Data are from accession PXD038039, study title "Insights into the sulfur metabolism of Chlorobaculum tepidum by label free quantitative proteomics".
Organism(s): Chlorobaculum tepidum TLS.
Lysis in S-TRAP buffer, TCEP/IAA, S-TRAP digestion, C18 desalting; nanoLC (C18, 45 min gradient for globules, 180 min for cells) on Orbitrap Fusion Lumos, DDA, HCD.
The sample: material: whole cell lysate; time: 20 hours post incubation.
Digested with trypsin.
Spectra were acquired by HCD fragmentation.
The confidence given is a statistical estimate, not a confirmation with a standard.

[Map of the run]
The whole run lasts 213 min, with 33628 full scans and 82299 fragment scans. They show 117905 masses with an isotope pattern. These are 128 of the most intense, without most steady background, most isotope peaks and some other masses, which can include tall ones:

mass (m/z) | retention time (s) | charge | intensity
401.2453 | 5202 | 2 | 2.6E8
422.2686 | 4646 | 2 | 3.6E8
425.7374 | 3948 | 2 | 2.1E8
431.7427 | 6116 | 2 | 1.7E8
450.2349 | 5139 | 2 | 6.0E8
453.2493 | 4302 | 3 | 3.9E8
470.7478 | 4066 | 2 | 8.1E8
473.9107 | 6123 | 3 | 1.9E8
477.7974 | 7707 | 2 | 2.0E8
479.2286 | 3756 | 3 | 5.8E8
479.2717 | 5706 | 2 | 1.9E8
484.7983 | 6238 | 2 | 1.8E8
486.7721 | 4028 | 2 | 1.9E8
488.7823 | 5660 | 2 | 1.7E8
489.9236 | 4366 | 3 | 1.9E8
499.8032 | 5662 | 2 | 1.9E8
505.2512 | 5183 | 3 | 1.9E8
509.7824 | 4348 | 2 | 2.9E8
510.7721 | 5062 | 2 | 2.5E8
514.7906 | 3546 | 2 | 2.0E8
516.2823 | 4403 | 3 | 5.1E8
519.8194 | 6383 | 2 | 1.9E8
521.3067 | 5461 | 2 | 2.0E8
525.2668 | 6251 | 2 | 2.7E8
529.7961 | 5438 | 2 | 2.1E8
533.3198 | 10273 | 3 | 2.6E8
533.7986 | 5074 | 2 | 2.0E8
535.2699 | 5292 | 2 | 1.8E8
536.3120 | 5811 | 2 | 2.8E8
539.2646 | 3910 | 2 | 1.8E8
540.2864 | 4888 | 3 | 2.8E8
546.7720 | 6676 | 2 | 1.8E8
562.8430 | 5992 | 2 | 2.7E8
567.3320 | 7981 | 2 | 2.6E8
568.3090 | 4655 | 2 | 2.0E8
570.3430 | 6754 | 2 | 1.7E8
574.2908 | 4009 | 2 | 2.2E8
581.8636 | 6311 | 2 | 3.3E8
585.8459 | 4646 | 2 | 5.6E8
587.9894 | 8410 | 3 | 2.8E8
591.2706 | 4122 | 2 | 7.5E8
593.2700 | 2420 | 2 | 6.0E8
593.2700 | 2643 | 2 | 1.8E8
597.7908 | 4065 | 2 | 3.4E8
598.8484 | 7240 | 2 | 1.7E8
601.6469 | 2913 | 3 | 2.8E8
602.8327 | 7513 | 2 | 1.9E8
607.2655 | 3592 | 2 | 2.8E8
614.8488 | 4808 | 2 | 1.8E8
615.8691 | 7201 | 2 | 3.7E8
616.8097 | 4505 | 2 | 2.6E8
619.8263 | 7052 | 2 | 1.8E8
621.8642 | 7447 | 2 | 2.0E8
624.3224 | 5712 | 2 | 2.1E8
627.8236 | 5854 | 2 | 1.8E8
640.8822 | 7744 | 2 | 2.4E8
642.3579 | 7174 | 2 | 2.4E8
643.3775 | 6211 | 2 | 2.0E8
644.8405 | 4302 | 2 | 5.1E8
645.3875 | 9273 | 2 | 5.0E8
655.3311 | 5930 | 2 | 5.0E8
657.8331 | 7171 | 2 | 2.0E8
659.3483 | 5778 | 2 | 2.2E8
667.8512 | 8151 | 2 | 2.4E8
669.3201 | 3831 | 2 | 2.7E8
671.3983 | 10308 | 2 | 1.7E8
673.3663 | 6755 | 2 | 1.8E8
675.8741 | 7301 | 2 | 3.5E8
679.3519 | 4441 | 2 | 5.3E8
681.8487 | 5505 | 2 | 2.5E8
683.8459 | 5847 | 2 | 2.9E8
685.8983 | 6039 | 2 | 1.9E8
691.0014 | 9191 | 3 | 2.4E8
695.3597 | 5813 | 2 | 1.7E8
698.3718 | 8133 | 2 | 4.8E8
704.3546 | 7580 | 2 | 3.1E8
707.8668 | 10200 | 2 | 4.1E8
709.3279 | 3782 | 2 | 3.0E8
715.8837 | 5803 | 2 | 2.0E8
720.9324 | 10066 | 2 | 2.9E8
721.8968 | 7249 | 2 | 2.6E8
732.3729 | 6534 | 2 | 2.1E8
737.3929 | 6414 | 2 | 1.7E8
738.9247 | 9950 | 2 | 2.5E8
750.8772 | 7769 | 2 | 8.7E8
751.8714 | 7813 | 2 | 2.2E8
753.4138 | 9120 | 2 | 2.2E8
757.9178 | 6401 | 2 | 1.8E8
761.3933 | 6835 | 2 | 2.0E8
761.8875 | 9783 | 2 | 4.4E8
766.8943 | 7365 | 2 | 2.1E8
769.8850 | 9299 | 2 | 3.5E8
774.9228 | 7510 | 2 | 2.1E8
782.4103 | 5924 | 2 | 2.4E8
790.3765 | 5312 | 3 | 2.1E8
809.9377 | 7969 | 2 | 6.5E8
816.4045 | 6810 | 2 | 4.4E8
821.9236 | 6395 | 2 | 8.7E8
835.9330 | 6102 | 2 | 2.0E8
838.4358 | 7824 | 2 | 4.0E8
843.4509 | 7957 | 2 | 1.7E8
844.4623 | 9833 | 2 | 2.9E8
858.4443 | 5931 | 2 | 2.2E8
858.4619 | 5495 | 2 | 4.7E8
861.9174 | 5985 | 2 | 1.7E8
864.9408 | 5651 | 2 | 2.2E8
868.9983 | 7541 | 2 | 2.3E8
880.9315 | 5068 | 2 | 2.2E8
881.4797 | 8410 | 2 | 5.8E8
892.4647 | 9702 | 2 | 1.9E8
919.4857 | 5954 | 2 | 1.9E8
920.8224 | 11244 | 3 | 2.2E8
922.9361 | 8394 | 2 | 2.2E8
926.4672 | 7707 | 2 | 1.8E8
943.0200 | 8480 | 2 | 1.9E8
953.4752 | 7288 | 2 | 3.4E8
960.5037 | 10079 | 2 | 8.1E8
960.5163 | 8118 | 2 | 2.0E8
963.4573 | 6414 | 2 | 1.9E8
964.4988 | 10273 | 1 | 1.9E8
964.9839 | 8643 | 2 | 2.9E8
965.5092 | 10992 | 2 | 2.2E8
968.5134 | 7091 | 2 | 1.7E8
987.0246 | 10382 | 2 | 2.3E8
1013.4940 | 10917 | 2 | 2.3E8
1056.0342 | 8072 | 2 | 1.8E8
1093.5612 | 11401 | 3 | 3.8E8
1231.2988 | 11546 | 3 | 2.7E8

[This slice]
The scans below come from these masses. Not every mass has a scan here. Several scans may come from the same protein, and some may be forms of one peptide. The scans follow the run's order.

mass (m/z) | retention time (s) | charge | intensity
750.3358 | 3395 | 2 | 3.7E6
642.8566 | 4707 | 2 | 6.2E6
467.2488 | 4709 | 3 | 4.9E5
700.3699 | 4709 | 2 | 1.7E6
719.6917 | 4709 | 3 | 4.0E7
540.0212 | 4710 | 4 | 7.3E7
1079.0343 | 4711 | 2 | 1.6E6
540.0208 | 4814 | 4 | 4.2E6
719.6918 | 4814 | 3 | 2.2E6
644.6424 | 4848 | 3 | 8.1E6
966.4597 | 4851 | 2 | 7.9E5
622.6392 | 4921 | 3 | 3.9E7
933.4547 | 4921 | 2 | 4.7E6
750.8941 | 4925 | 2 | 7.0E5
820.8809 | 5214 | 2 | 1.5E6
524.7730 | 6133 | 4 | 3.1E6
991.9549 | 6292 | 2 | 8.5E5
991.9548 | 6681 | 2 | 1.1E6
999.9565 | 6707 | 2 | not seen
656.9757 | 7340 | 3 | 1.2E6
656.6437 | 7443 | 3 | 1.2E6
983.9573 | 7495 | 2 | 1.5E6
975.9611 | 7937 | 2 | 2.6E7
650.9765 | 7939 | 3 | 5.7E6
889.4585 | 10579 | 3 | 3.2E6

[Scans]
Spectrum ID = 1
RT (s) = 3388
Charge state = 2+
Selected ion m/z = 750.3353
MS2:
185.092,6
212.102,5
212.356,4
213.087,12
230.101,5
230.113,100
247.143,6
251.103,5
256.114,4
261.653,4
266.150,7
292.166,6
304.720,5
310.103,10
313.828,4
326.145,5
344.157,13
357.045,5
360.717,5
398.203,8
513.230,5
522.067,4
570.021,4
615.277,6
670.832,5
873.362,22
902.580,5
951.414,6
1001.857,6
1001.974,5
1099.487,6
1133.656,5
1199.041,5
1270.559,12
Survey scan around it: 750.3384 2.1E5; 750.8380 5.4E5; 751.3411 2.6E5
Matched peaks: [(230.113, "y2+"), (344.157, "y3+"), (292.166, "b2+"), (873.362, "b7+"), (1270.559, "b11+"), (212.102, "y2-H2O+"), (213.087, "y2-NH3+"), (326.145, "y3-H2O+"), (513.230, "y5-NH3+"), (185.092, "int(PS)"), (251.103, "int(YS)"), (398.203, "int(PSVN)")]
Top candidate: YKDYSTDPSVNPN
Reliability: 0.90
Source protein: Adenylylsulfate reductase, alpha subunit (apsA, Q8KE27)

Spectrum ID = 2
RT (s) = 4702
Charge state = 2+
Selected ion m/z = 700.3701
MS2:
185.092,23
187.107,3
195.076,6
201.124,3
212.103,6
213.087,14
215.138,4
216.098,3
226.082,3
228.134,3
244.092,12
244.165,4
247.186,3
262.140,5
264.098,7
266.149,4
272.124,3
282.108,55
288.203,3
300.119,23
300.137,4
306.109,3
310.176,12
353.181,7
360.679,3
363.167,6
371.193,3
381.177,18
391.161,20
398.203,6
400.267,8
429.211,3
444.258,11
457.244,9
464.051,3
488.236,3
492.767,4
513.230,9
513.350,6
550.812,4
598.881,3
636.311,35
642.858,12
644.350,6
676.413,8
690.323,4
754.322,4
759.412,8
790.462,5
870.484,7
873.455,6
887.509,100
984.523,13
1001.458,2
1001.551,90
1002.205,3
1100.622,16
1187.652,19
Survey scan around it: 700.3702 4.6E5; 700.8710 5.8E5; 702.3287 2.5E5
Matched peaks: [(244.165, "y2+"), (400.267, "y3+"), (513.350, "y4+"), (676.413, "y5+"), (790.462, "y6+"), (887.509, "y7+"), (444.258, "y7++"), (1001.551, "y8+"), (1100.622, "y9+"), (550.812, "y9++"), (1187.652, "y10+"), (642.858, "y11++"), (213.087, "b2+"), (300.119, "b3+"), (513.230, "b5+"), (870.484, "y7-NH3+"), (984.523, "y8-NH3+"), (492.767, "y8-NH3++"), (195.076, "b2-H2O+"), (282.108, "b3-H2O+"), (381.177, "b4-H2O+"), (185.092, "a2+"), (272.124, "a3+"), (187.107, "int(SV)"), (212.103, "int(NP)"), (398.203, "int(PSVN)"), (644.350, "int(PNYIR)")]
Top candidate: DPSVNPNYIRPK
Reliability: 0.99
Source protein: Adenylylsulfate reductase, alpha subunit (apsA, Q8KE27)

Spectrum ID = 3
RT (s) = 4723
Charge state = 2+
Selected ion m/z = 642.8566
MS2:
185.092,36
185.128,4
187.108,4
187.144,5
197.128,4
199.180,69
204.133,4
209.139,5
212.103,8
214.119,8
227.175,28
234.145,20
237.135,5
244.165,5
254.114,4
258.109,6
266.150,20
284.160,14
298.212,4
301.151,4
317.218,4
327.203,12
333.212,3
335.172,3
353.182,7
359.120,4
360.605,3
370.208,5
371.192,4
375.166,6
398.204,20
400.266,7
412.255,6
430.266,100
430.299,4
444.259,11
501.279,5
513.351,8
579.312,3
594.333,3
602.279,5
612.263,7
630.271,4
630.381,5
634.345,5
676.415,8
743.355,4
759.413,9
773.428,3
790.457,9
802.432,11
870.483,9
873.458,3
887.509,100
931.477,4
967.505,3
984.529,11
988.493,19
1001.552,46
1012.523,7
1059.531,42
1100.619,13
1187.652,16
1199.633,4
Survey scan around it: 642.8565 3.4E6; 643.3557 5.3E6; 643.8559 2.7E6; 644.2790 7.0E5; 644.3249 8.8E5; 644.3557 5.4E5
Compared with scan 2, this peptide measures about 115.03 Da lighter. The two peak together, so the shorter may have broken off the longer in the ion source. Shared peaks include that scan's y4+, y5+, y6+, y7+, y7++, y8+, y9+ and y10+. Moved by the same mass: scan 2's b3+ to 185.092 (b2+ here), b5+ to 398.204 (b4+ here).
Matched peaks: [(244.165, "y2+"), (400.266, "y3+"), (513.351, "y4+"), (676.415, "y5+"), (790.457, "y6+"), (887.509, "y7+"), (444.259, "y7++"), (1001.552, "y8+"), (501.279, "y8++"), (1100.619, "y9+"), (1187.652, "y10+"), (594.333, "y10++"), (185.092, "b2+"), (284.160, "b3+"), (398.204, "b4+"), (773.428, "y6-NH3+"), (870.483, "y7-NH3+"), (984.529, "y8-NH3+"), (266.150, "b3-H2O+"), (370.208, "a4+"), (634.345, "parent-NH3++"), (187.108, "int(SV)"), (212.103, "int(NP)"), (214.119, "int(VN)"), (301.151, "int(SVN)"), (375.166, "int(PNY)")]
Top candidate: PSVNPNYIRPK
Reliability: 0.99
Source protein: Adenylylsulfate reductase, alpha subunit (apsA, Q8KE27)

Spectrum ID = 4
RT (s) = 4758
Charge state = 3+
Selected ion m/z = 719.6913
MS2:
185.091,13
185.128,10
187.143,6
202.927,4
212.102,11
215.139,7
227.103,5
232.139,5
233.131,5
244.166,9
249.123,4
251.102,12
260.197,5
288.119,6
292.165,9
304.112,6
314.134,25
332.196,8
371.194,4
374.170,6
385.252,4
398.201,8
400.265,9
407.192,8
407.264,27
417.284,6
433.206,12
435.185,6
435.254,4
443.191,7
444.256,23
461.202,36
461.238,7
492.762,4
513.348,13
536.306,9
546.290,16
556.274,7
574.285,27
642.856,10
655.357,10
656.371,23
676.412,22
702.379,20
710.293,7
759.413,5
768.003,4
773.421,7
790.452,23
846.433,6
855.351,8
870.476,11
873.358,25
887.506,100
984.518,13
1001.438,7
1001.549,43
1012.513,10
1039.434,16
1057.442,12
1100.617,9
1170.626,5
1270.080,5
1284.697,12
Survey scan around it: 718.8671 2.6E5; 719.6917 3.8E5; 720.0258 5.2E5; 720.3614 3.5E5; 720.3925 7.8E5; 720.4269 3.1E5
Against scan 1, this peptide measures about 657.40 Da heavier. The peaks in common include that scan's b2+ and b7+. Moved by the same mass: scan 1's y2+ to 887.506 (y7+ here), y3+ to 1001.549 (y8+ here).
Matched peaks: [(244.166, "y2+"), (400.265, "y3+"), (513.348, "y4+"), (676.412, "y5+"), (790.452, "y6+"), (887.506, "y7+"), (444.256, "y7++"), (1001.549, "y8+"), (1100.617, "y9+"), (1284.697, "y11+"), (642.856, "y11++"), (292.165, "b2+"), (407.192, "b3+"), (873.358, "b7+"), (1057.442, "b9+"), (773.421, "y6-NH3+"), (870.476, "y7-NH3+"), (984.518, "y8-NH3+"), (492.762, "y8-NH3++"), (1170.626, "y10-NH3+"), (855.351, "b7-H2O+"), (1039.434, "b9-H2O+"), (185.091, "int(PS)"), (212.102, "int(NP)"), (251.102, "int(YS)"), (304.112, "int(STD)"), (314.134, "int(TDP)"), (398.201, "int(PSVN)")]
Top candidate: YKDYSTDPSVNPNYIRPK
Reliability: 0.99
Source protein: Adenylylsulfate reductase, alpha subunit (apsA, Q8KE27)

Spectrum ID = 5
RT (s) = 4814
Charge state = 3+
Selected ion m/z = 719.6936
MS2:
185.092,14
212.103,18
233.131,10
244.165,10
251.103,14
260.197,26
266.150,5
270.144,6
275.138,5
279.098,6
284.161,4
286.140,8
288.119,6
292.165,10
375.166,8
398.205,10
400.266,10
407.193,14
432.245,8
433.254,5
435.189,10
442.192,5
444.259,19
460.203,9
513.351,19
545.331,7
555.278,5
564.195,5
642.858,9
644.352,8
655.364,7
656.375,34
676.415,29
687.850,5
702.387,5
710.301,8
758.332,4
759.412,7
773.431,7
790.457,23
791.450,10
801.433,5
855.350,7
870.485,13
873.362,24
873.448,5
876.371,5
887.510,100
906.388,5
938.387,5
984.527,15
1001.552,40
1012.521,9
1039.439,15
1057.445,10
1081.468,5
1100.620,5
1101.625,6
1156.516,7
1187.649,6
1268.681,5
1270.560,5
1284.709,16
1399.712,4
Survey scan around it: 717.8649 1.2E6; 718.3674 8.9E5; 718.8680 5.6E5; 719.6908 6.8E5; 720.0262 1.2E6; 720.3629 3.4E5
The same precursor as scan 4. Recurring here: scan 4's y5+, y6+, y7+, y7++, y8+, y9+, y11+ and y11++.
Matched peaks: [(244.165, "y2+"), (400.266, "y3+"), (513.351, "y4+"), (676.415, "y5+"), (790.457, "y6+"), (887.510, "y7+"), (444.259, "y7++"), (1001.552, "y8+"), (1100.620, "y9+"), (1187.649, "y10+"), (1284.709, "y11+"), (642.858, "y11++"), (292.165, "b2+"), (407.193, "b3+"), (758.332, "b6+"), (873.362, "b7+"), (1057.445, "b9+"), (1156.516, "b10+"), (1270.560, "b11+"), (773.431, "y6-NH3+"), (870.485, "y7-NH3+"), (984.527, "y8-NH3+"), (275.138, "b2-NH3+"), (855.350, "b7-H2O+"), (1039.439, "b9-H2O+"), (185.092, "int(PS)"), (212.103, "int(NP)"), (251.103, "int(YS)"), (266.150, "int(PSV-H2O)"), (279.098, "int(DY)"), (284.161, "int(PSV)"), (375.166, "int(PNY)"), (398.205, "int(PSVN)"), (433.254, "int(YIR)"), (644.352, "int(PNYIR)"), (1101.625, "y9+ isotope")]
Top candidate: YKDYSTDPSVNPNYIRPK
Reliability: 0.99
Source protein: Adenylylsulfate reductase, alpha subunit (apsA, Q8KE27)

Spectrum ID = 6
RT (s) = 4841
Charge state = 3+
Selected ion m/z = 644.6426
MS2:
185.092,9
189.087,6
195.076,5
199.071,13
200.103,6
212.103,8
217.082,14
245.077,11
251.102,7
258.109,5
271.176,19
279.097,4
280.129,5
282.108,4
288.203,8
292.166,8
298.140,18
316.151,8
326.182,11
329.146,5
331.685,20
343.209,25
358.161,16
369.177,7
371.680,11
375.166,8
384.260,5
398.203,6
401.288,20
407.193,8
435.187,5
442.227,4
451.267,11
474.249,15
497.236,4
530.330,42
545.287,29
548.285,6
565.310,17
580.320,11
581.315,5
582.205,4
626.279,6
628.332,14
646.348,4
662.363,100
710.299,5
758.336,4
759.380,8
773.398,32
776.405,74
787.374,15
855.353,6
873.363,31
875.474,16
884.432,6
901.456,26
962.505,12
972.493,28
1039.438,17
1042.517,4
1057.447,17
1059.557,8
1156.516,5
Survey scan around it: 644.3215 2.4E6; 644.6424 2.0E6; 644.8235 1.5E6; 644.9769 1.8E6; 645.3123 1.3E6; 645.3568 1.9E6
Against scan 4, this peptide measures about 225.15 Da lighter. The peaks in common include scan 4's b2+, b3+, b7+ and b9+. Moved by the same mass, divided by the ion's charge: that scan's y4+ to 288.203 (y2+ here), y5+ to 451.267 (y3+ here), y6+ to 565.310 (y4+ here), y7+ to 662.363 (y5+ here), y7++ to 331.685 (y5++ here).
Matched peaks: [(288.203, "y2+"), (451.267, "y3+"), (565.310, "y4+"), (662.363, "y5+"), (331.685, "y5++"), (776.405, "y6+"), (875.474, "y7+"), (962.505, "y8+"), (1059.557, "y9+"), (292.166, "b2+"), (407.193, "b3+"), (329.146, "b5++"), (758.336, "b6+"), (873.363, "b7+"), (1057.447, "b9+"), (1156.516, "b10+"), (271.176, "y2-NH3+"), (548.285, "y4-NH3+"), (759.380, "y6-NH3+"), (855.353, "b7-H2O+"), (1039.438, "b9-H2O+"), (185.092, "int(PS)"), (189.087, "int(ST)"), (199.071, "int(TD-H2O)"), (212.103, "int(NP)"), (217.082, "int(TD)"), (251.102, "int(YS)"), (279.097, "int(DY)"), (375.166, "int(PNY)"), (398.203, "int(PSVN)")]
Top candidate: YKDYSTDPSVNPNYIR
Reliability: 0.99
Source protein: Adenylylsulfate reductase, alpha subunit (apsA, Q8KE27)

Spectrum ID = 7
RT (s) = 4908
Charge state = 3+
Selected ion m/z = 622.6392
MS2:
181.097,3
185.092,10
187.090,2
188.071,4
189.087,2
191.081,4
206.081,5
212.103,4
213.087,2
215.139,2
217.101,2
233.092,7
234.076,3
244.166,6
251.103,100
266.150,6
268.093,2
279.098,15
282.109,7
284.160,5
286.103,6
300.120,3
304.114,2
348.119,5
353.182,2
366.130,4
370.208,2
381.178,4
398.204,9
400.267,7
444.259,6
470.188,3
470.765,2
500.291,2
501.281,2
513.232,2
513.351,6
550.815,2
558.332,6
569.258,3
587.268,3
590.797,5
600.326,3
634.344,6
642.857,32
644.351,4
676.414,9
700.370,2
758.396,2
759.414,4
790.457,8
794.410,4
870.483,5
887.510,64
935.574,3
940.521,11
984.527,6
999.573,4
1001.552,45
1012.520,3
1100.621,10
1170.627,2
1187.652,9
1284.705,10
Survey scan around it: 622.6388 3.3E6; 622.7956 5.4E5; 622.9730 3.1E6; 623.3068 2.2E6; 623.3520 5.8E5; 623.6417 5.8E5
Compared with scan 4, the neutral mass is about 291.16 Da lighter. The peaks in common include scan 4's y5+, y6+, y7+, y7++, y8+, y9+, y11+ and y11++.
Matched peaks: [(244.166, "y2+"), (400.267, "y3+"), (513.351, "y4+"), (676.414, "y5+"), (790.457, "y6+"), (887.510, "y7+"), (444.259, "y7++"), (1001.552, "y8+"), (501.281, "y8++"), (1100.621, "y9+"), (550.815, "y9++"), (1187.652, "y10+"), (1284.705, "y11+"), (642.857, "y11++"), (700.370, "y12++"), (794.410, "y14++"), (279.098, "b2+"), (366.130, "b3+"), (870.483, "y7-NH3+"), (984.527, "y8-NH3+"), (1170.627, "y10-NH3+"), (634.344, "y11-NH3++"), (348.119, "b3-H2O+"), (251.103, "a2+"), (185.092, "int(PS)"), (189.087, "int(ST)"), (212.103, "int(NP)"), (213.087, "int(DP)"), (266.150, "int(PSV-H2O)"), (282.109, "int(DPS-H2O)"), (284.160, "int(PSV)"), (286.103, "int(STD-H2O)"), (300.120, "int(DPS)"), (304.114, "int(STD)"), (398.204, "int(PSVN)"), (644.351, "int(PNYIR)")]
Top candidate: DYSTDPSVNPNYIRPK
Reliability: 0.99
Source protein: Adenylylsulfate reductase, alpha subunit (apsA, Q8KE27)

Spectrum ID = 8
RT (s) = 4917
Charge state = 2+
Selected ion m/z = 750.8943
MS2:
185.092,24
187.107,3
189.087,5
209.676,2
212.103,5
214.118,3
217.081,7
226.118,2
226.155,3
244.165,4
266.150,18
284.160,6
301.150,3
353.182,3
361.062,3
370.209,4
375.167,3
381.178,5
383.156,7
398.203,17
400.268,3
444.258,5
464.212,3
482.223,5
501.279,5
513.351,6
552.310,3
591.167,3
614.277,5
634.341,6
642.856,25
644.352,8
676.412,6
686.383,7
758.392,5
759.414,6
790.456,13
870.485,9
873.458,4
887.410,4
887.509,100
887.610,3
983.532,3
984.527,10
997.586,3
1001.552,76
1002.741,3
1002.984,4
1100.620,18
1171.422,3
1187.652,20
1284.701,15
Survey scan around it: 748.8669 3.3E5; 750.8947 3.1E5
Against scan 2, this peptide measures about 101.05 Da heavier. The peaks in common include scan 2's y5+, y6+, y7+, y7++, y8+, y9+, y10+ and y11++. Moved by the same mass: that scan's b5+ to 614.277 (b6+ here).
Matched peaks: [(244.165, "y2+"), (400.268, "y3+"), (513.351, "y4+"), (676.412, "y5+"), (790.456, "y6+"), (887.509, "y7+"), (444.258, "y7++"), (1001.552, "y8+"), (501.279, "y8++"), (1100.620, "y9+"), (1187.652, "y10+"), (1284.701, "y11+"), (642.856, "y11++"), (217.081, "b2+"), (614.277, "b6+"), (226.155, "y2-H2O+"), (870.485, "y7-NH3+"), (984.527, "y8-NH3+"), (634.341, "y11-NH3++"), (383.156, "b4-H2O+"), (482.223, "b5-H2O+"), (189.087, "a2+"), (185.092, "int(PS)"), (187.107, "int(SV)"), (212.103, "int(NP)"), (214.118, "int(VN)"), (266.150, "int(PSV-H2O)"), (284.160, "int(PSV)"), (301.150, "int(SVN)"), (375.167, "int(PNY)"), (398.203, "int(PSVN)"), (644.352, "int(PNYIR)")]
Top candidate: TDPSVNPNYIRPK
Reliability: 0.99
Source protein: Adenylylsulfate reductase, alpha subunit (apsA, Q8KE27)

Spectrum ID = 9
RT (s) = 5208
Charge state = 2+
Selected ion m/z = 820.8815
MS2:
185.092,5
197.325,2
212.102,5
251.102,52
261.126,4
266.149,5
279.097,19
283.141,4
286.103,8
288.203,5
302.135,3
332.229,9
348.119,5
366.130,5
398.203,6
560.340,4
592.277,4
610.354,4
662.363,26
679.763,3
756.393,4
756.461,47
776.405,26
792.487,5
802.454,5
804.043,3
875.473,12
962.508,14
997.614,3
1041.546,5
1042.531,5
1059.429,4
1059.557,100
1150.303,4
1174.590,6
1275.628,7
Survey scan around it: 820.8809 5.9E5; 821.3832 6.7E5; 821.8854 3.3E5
Compared with scan 7, the neutral mass is about 225.15 Da lighter. The peaks in common include that scan's b2+ and b3+. Moved by the same mass: that scan's y4+ to 288.203 (y2+ here), y7+ to 662.363 (y5+ here), y8+ to 776.405 (y6+ here), y9+ to 875.473 (y7+ here), y10+ to 962.508 (y8+ here).
Matched peaks: [(288.203, "y2+"), (662.363, "y5+"), (776.405, "y6+"), (875.473, "y7+"), (962.508, "y8+"), (1059.557, "y9+"), (1174.590, "y10+"), (1275.628, "y11+"), (279.097, "b2+"), (366.130, "b3+"), (1041.546, "y9-H2O+"), (1042.531, "y9-NH3+"), (348.119, "b3-H2O+"), (1059.429, "b10-NH3+"), (251.102, "a2+"), (185.092, "int(PS)"), (212.102, "int(NP)"), (398.203, "int(PSVN)")]
Top candidate: DYSTDPSVNPNYIR
Reliability: 0.99
Source protein: Adenylylsulfate reductase, alpha subunit (apsA, Q8KE27)

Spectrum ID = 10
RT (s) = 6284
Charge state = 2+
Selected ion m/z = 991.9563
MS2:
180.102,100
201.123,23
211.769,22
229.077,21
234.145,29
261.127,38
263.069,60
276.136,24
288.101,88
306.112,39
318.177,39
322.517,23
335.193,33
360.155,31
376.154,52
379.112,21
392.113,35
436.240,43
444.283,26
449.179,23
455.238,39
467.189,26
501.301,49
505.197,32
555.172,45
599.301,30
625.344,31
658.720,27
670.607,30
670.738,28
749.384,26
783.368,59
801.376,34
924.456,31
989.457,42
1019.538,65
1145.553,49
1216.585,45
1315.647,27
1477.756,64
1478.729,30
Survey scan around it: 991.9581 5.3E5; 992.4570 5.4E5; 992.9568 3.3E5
Matched peaks: [(234.145, "y2+"), (335.193, "y3+"), (436.240, "y4+"), (599.301, "y5+"), (801.376, "y6+"), (989.457, "y8+"), (1145.553, "y10+"), (1216.585, "y11+"), (1315.647, "y12+"), (1478.729, "y13+"), (261.127, "b2+"), (376.154, "b3+"), (505.197, "b4+"), (783.368, "y6-H2O+"), (392.113, "int(M[+15.9949]DE)"), (555.172, "int(M[+15.9949]DEY)")]
Top candidate: IM[+15.9949]DEYVAGVSTW[+15.9949]YTTSK
Reliability: 0.90
Source protein: Adenylylsulfate reductase, alpha subunit (apsA, Q8KE27)

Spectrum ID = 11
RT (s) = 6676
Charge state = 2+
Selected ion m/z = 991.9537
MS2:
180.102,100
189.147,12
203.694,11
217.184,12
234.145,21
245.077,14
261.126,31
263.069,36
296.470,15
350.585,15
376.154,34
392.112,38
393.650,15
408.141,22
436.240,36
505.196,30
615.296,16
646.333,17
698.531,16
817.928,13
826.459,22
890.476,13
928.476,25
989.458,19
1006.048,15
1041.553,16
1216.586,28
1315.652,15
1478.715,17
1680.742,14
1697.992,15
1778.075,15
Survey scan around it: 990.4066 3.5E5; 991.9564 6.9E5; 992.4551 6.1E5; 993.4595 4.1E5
Matched peaks: [(234.145, "y2+"), (436.240, "y4+"), (989.458, "y8+"), (1216.586, "y11+"), (1315.652, "y12+"), (1478.715, "y13+"), (261.126, "b2+"), (376.154, "b3+"), (505.196, "b4+"), (392.112, "int(M[+15.9949]DE)"), (408.141, "int(DEY)")]
Top candidate: IM[+15.9949]DEYVAGVSTW[+15.9949]YTTSK
Reliability: 0.40
Source protein: Adenylylsulfate reductase, alpha subunit (apsA, Q8KE27), if the peptide is right

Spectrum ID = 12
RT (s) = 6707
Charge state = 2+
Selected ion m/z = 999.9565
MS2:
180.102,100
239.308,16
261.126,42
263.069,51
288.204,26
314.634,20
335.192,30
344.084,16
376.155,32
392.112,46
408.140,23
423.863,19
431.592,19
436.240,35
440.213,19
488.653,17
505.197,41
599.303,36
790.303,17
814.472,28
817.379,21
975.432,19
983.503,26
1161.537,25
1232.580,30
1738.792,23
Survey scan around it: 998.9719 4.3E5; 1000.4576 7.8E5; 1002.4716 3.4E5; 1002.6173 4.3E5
Compared with scan 10, the neutral mass is about 16.00 Da heavier. Recurring here: scan 10's b2+, b3+, b4+, y3+, y4+ and y5+. Moved by the same mass: scan 10's y6+ to 817.379, y10+ to 1161.537, y11+ to 1232.580.
Matched peaks: [(335.192, "y3+"), (436.240, "y4+"), (599.303, "y5+"), (817.379, "y6+"), (1161.537, "y10+"), (1232.580, "y11+"), (1738.792, "y15+"), (261.126, "b2+"), (376.155, "b3+"), (505.197, "b4+"), (263.069, "int(M[+15.9949]D)"), (392.112, "int(M[+15.9949]DE)"), (408.140, "int(DEY)")]
Top candidate: IM[+15.9949]DEYVAGVSTW[+31.9898]YTTSK
Reliability: 0.90
Source protein: Adenylylsulfate reductase, alpha subunit (apsA, Q8KE27)

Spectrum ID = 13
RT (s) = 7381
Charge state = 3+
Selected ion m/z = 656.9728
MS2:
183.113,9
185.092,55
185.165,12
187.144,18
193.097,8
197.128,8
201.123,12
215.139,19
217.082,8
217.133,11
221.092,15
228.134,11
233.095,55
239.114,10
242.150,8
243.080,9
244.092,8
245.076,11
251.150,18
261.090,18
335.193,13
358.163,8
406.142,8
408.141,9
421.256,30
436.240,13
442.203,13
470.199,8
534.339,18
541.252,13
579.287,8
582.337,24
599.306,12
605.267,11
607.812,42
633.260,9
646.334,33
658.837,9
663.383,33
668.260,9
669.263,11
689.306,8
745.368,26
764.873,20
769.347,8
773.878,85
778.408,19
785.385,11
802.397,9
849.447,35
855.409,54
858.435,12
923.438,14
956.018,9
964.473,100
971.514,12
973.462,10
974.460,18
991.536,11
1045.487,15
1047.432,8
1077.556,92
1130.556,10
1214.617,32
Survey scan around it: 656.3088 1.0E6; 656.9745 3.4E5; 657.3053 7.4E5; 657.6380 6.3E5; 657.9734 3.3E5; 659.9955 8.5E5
Matched peaks: [(335.193, "y3+"), (436.240, "y4+"), (599.306, "y5+"), (785.385, "y6+"), (973.462, "y8+"), (668.260, "b5+"), (197.128, "b2-CH4SO+"), (669.263, "b5+ isotope"), (974.460, "y8+ isotope")]
Top candidate: IM[+15.9949]DEYVAGVSTWYTTSK as its M+2 isotope
Reliability: 0.70
Source protein: Adenylylsulfate reductase, alpha subunit (apsA, Q8KE27), if the peptide is right

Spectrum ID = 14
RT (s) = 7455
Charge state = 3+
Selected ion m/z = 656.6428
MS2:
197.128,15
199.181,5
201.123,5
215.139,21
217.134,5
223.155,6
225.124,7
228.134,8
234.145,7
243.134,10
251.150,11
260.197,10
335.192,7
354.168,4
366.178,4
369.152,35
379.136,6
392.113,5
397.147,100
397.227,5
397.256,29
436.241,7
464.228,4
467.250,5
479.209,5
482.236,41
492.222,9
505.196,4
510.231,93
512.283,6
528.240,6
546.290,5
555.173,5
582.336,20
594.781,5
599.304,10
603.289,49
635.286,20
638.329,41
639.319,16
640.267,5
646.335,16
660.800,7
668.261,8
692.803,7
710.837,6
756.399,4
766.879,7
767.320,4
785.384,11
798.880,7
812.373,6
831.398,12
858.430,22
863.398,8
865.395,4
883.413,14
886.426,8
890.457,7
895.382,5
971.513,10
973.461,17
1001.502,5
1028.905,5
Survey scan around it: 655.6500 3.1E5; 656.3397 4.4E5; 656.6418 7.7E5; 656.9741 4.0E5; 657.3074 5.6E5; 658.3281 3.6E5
Matched peaks: [(234.145, "y2+"), (335.192, "y3+"), (436.241, "y4+"), (599.304, "y5+"), (785.384, "y6+"), (886.426, "y7+"), (973.461, "y8+"), (505.196, "b4+"), (668.261, "b5+"), (767.320, "b6+"), (895.382, "b8+"), (197.128, "b2-CH4SO+"), (640.267, "a5+")]
Top candidate: IM[+15.9949]DEYVAGVSTWYTTSK as its M+1 isotope
Reliability: 0.90
Source protein: Adenylylsulfate reductase, alpha subunit (apsA, Q8KE27)

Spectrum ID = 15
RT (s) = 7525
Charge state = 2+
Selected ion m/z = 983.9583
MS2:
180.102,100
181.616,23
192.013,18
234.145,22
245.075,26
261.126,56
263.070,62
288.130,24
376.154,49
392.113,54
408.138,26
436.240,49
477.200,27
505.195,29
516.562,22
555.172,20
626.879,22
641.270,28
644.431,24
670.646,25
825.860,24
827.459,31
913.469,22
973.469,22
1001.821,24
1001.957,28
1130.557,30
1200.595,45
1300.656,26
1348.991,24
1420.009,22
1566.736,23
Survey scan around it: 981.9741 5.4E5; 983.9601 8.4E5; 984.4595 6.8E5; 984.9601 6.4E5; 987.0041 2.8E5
Against scan 10, this peptide measures about 16.00 Da lighter. Recurring here: that scan's b2+, b3+, b4+, y2+ and y4+. Moved by the same mass: that scan's y8+ to 973.469, y11+ to 1200.595.
Matched peaks: [(234.145, "y2+"), (436.240, "y4+"), (973.469, "y8+"), (1200.595, "y11+"), (261.126, "b2+"), (376.154, "b3+"), (505.195, "b4+"), (477.200, "a4+"), (392.113, "int(M[+15.9949]DE)"), (408.138, "int(DEY)"), (555.172, "int(M[+15.9949]DEY)")]
Top candidate: IM[+15.9949]DEYVAGVSTWYTTSK
Reliability: 0.90
Source protein: Adenylylsulfate reductase, alpha subunit (apsA, Q8KE27)

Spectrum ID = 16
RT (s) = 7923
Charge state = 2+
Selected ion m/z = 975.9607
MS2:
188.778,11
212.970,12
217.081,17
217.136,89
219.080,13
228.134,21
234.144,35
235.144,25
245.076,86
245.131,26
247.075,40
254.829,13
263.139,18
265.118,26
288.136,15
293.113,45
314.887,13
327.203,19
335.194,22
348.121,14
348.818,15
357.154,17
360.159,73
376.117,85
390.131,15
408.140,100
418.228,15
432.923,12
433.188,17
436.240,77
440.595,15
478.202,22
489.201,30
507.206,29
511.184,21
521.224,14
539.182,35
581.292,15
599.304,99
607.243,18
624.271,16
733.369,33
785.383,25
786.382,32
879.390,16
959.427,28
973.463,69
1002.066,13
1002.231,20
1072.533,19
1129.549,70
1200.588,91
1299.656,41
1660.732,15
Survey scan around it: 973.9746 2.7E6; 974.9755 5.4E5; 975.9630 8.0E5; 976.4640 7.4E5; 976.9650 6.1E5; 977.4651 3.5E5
Relative to scan 15, this peptide measures about 16.00 Da lighter. Shared peaks include scan 15's y2+, y4+, y8+ and y11+. Shifted by that mass: scan 15's b2+ to 245.131, b3+ to 360.159, b4+ to 489.201.
Matched peaks: [(234.144, "y2+"), (335.194, "y3+"), (436.240, "y4+"), (599.304, "y5+"), (785.383, "y6+"), (973.463, "y8+"), (1072.533, "y9+"), (1129.549, "y10+"), (1200.588, "y11+"), (1299.656, "y12+"), (245.131, "b2+"), (360.159, "b3+"), (489.201, "b4+"), (879.390, "b8+"), (418.228, "y4-H2O+"), (581.292, "y5-H2O+"), (217.136, "a2+"), (217.081, "int(DE-CO)"), (219.080, "int(MD-CO)"), (228.134, "int(VAG)"), (235.144, "int(YV-CO)"), (245.076, "int(DE)"), (247.075, "int(MD)"), (263.139, "int(YV)"), (265.118, "int(YT)"), (288.136, "int(TW)"), (293.113, "int(EY)"), (327.203, "int(VAGV)"), (376.117, "int(MDE)"), (390.131, "int(DEY-H2O)"), (408.140, "int(DEY)"), (507.206, "int(DEYV)"), (539.182, "int(MDEY)")]
Top candidate: IMDEYVAGVSTWYTTSK
Reliability: 0.99
Source protein: Adenylylsulfate reductase, alpha subunit (apsA, Q8KE27)

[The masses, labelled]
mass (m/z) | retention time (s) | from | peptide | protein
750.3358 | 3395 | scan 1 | YKDYSTDPSVNPN | apsA
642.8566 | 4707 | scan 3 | PSVNPNYIRPK | apsA
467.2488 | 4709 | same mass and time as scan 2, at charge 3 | DPSVNPNYIRPK | apsA
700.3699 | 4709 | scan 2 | DPSVNPNYIRPK | apsA
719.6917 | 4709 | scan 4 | YKDYSTDPSVNPNYIRPK | apsA
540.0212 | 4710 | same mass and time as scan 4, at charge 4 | YKDYSTDPSVNPNYIRPK | apsA
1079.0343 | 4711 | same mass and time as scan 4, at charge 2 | YKDYSTDPSVNPNYIRPK | apsA
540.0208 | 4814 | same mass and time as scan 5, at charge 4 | YKDYSTDPSVNPNYIRPK | apsA
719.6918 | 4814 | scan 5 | YKDYSTDPSVNPNYIRPK | apsA
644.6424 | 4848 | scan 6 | YKDYSTDPSVNPNYIR | apsA
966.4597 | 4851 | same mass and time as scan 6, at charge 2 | YKDYSTDPSVNPNYIR | apsA
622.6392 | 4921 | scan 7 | DYSTDPSVNPNYIRPK | apsA
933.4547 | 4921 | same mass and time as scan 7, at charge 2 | DYSTDPSVNPNYIRPK | apsA
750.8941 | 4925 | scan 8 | TDPSVNPNYIRPK | apsA
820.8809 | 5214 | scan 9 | DYSTDPSVNPNYIR | apsA
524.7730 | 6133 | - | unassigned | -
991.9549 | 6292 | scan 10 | IM[+15.9949]DEYVAGVSTW[+15.9949]YTTSK | apsA
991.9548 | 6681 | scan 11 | IM[+15.9949]DEYVAGVSTW[+15.9949]YTTSK (only a guess) | apsA, if the peptide is right
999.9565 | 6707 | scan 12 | IM[+15.9949]DEYVAGVSTW[+31.9898]YTTSK | apsA
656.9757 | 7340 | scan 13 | IM[+15.9949]DEYVAGVSTWYTTSK as its M+2 isotope (uncertain) | apsA, if the peptide is right
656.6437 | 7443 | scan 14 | IM[+15.9949]DEYVAGVSTWYTTSK as its M+1 isotope | apsA
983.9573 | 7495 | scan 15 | IM[+15.9949]DEYVAGVSTWYTTSK | apsA
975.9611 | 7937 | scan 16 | IMDEYVAGVSTWYTTSK | apsA
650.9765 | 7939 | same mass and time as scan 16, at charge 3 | IMDEYVAGVSTWYTTSK | apsA
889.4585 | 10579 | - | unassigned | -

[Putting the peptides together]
- Scans 1, 2, 3, 4, 5, 6, 7, 8, 9, 10, 12, 14, 15 and 16: 9 peptides of Adenylylsulfate reductase, alpha subunit (apsA, Q8KE27). These scans cover residues 515-532 and 541-557 of its 658 residues. Scans 11 and 13 may belong here too.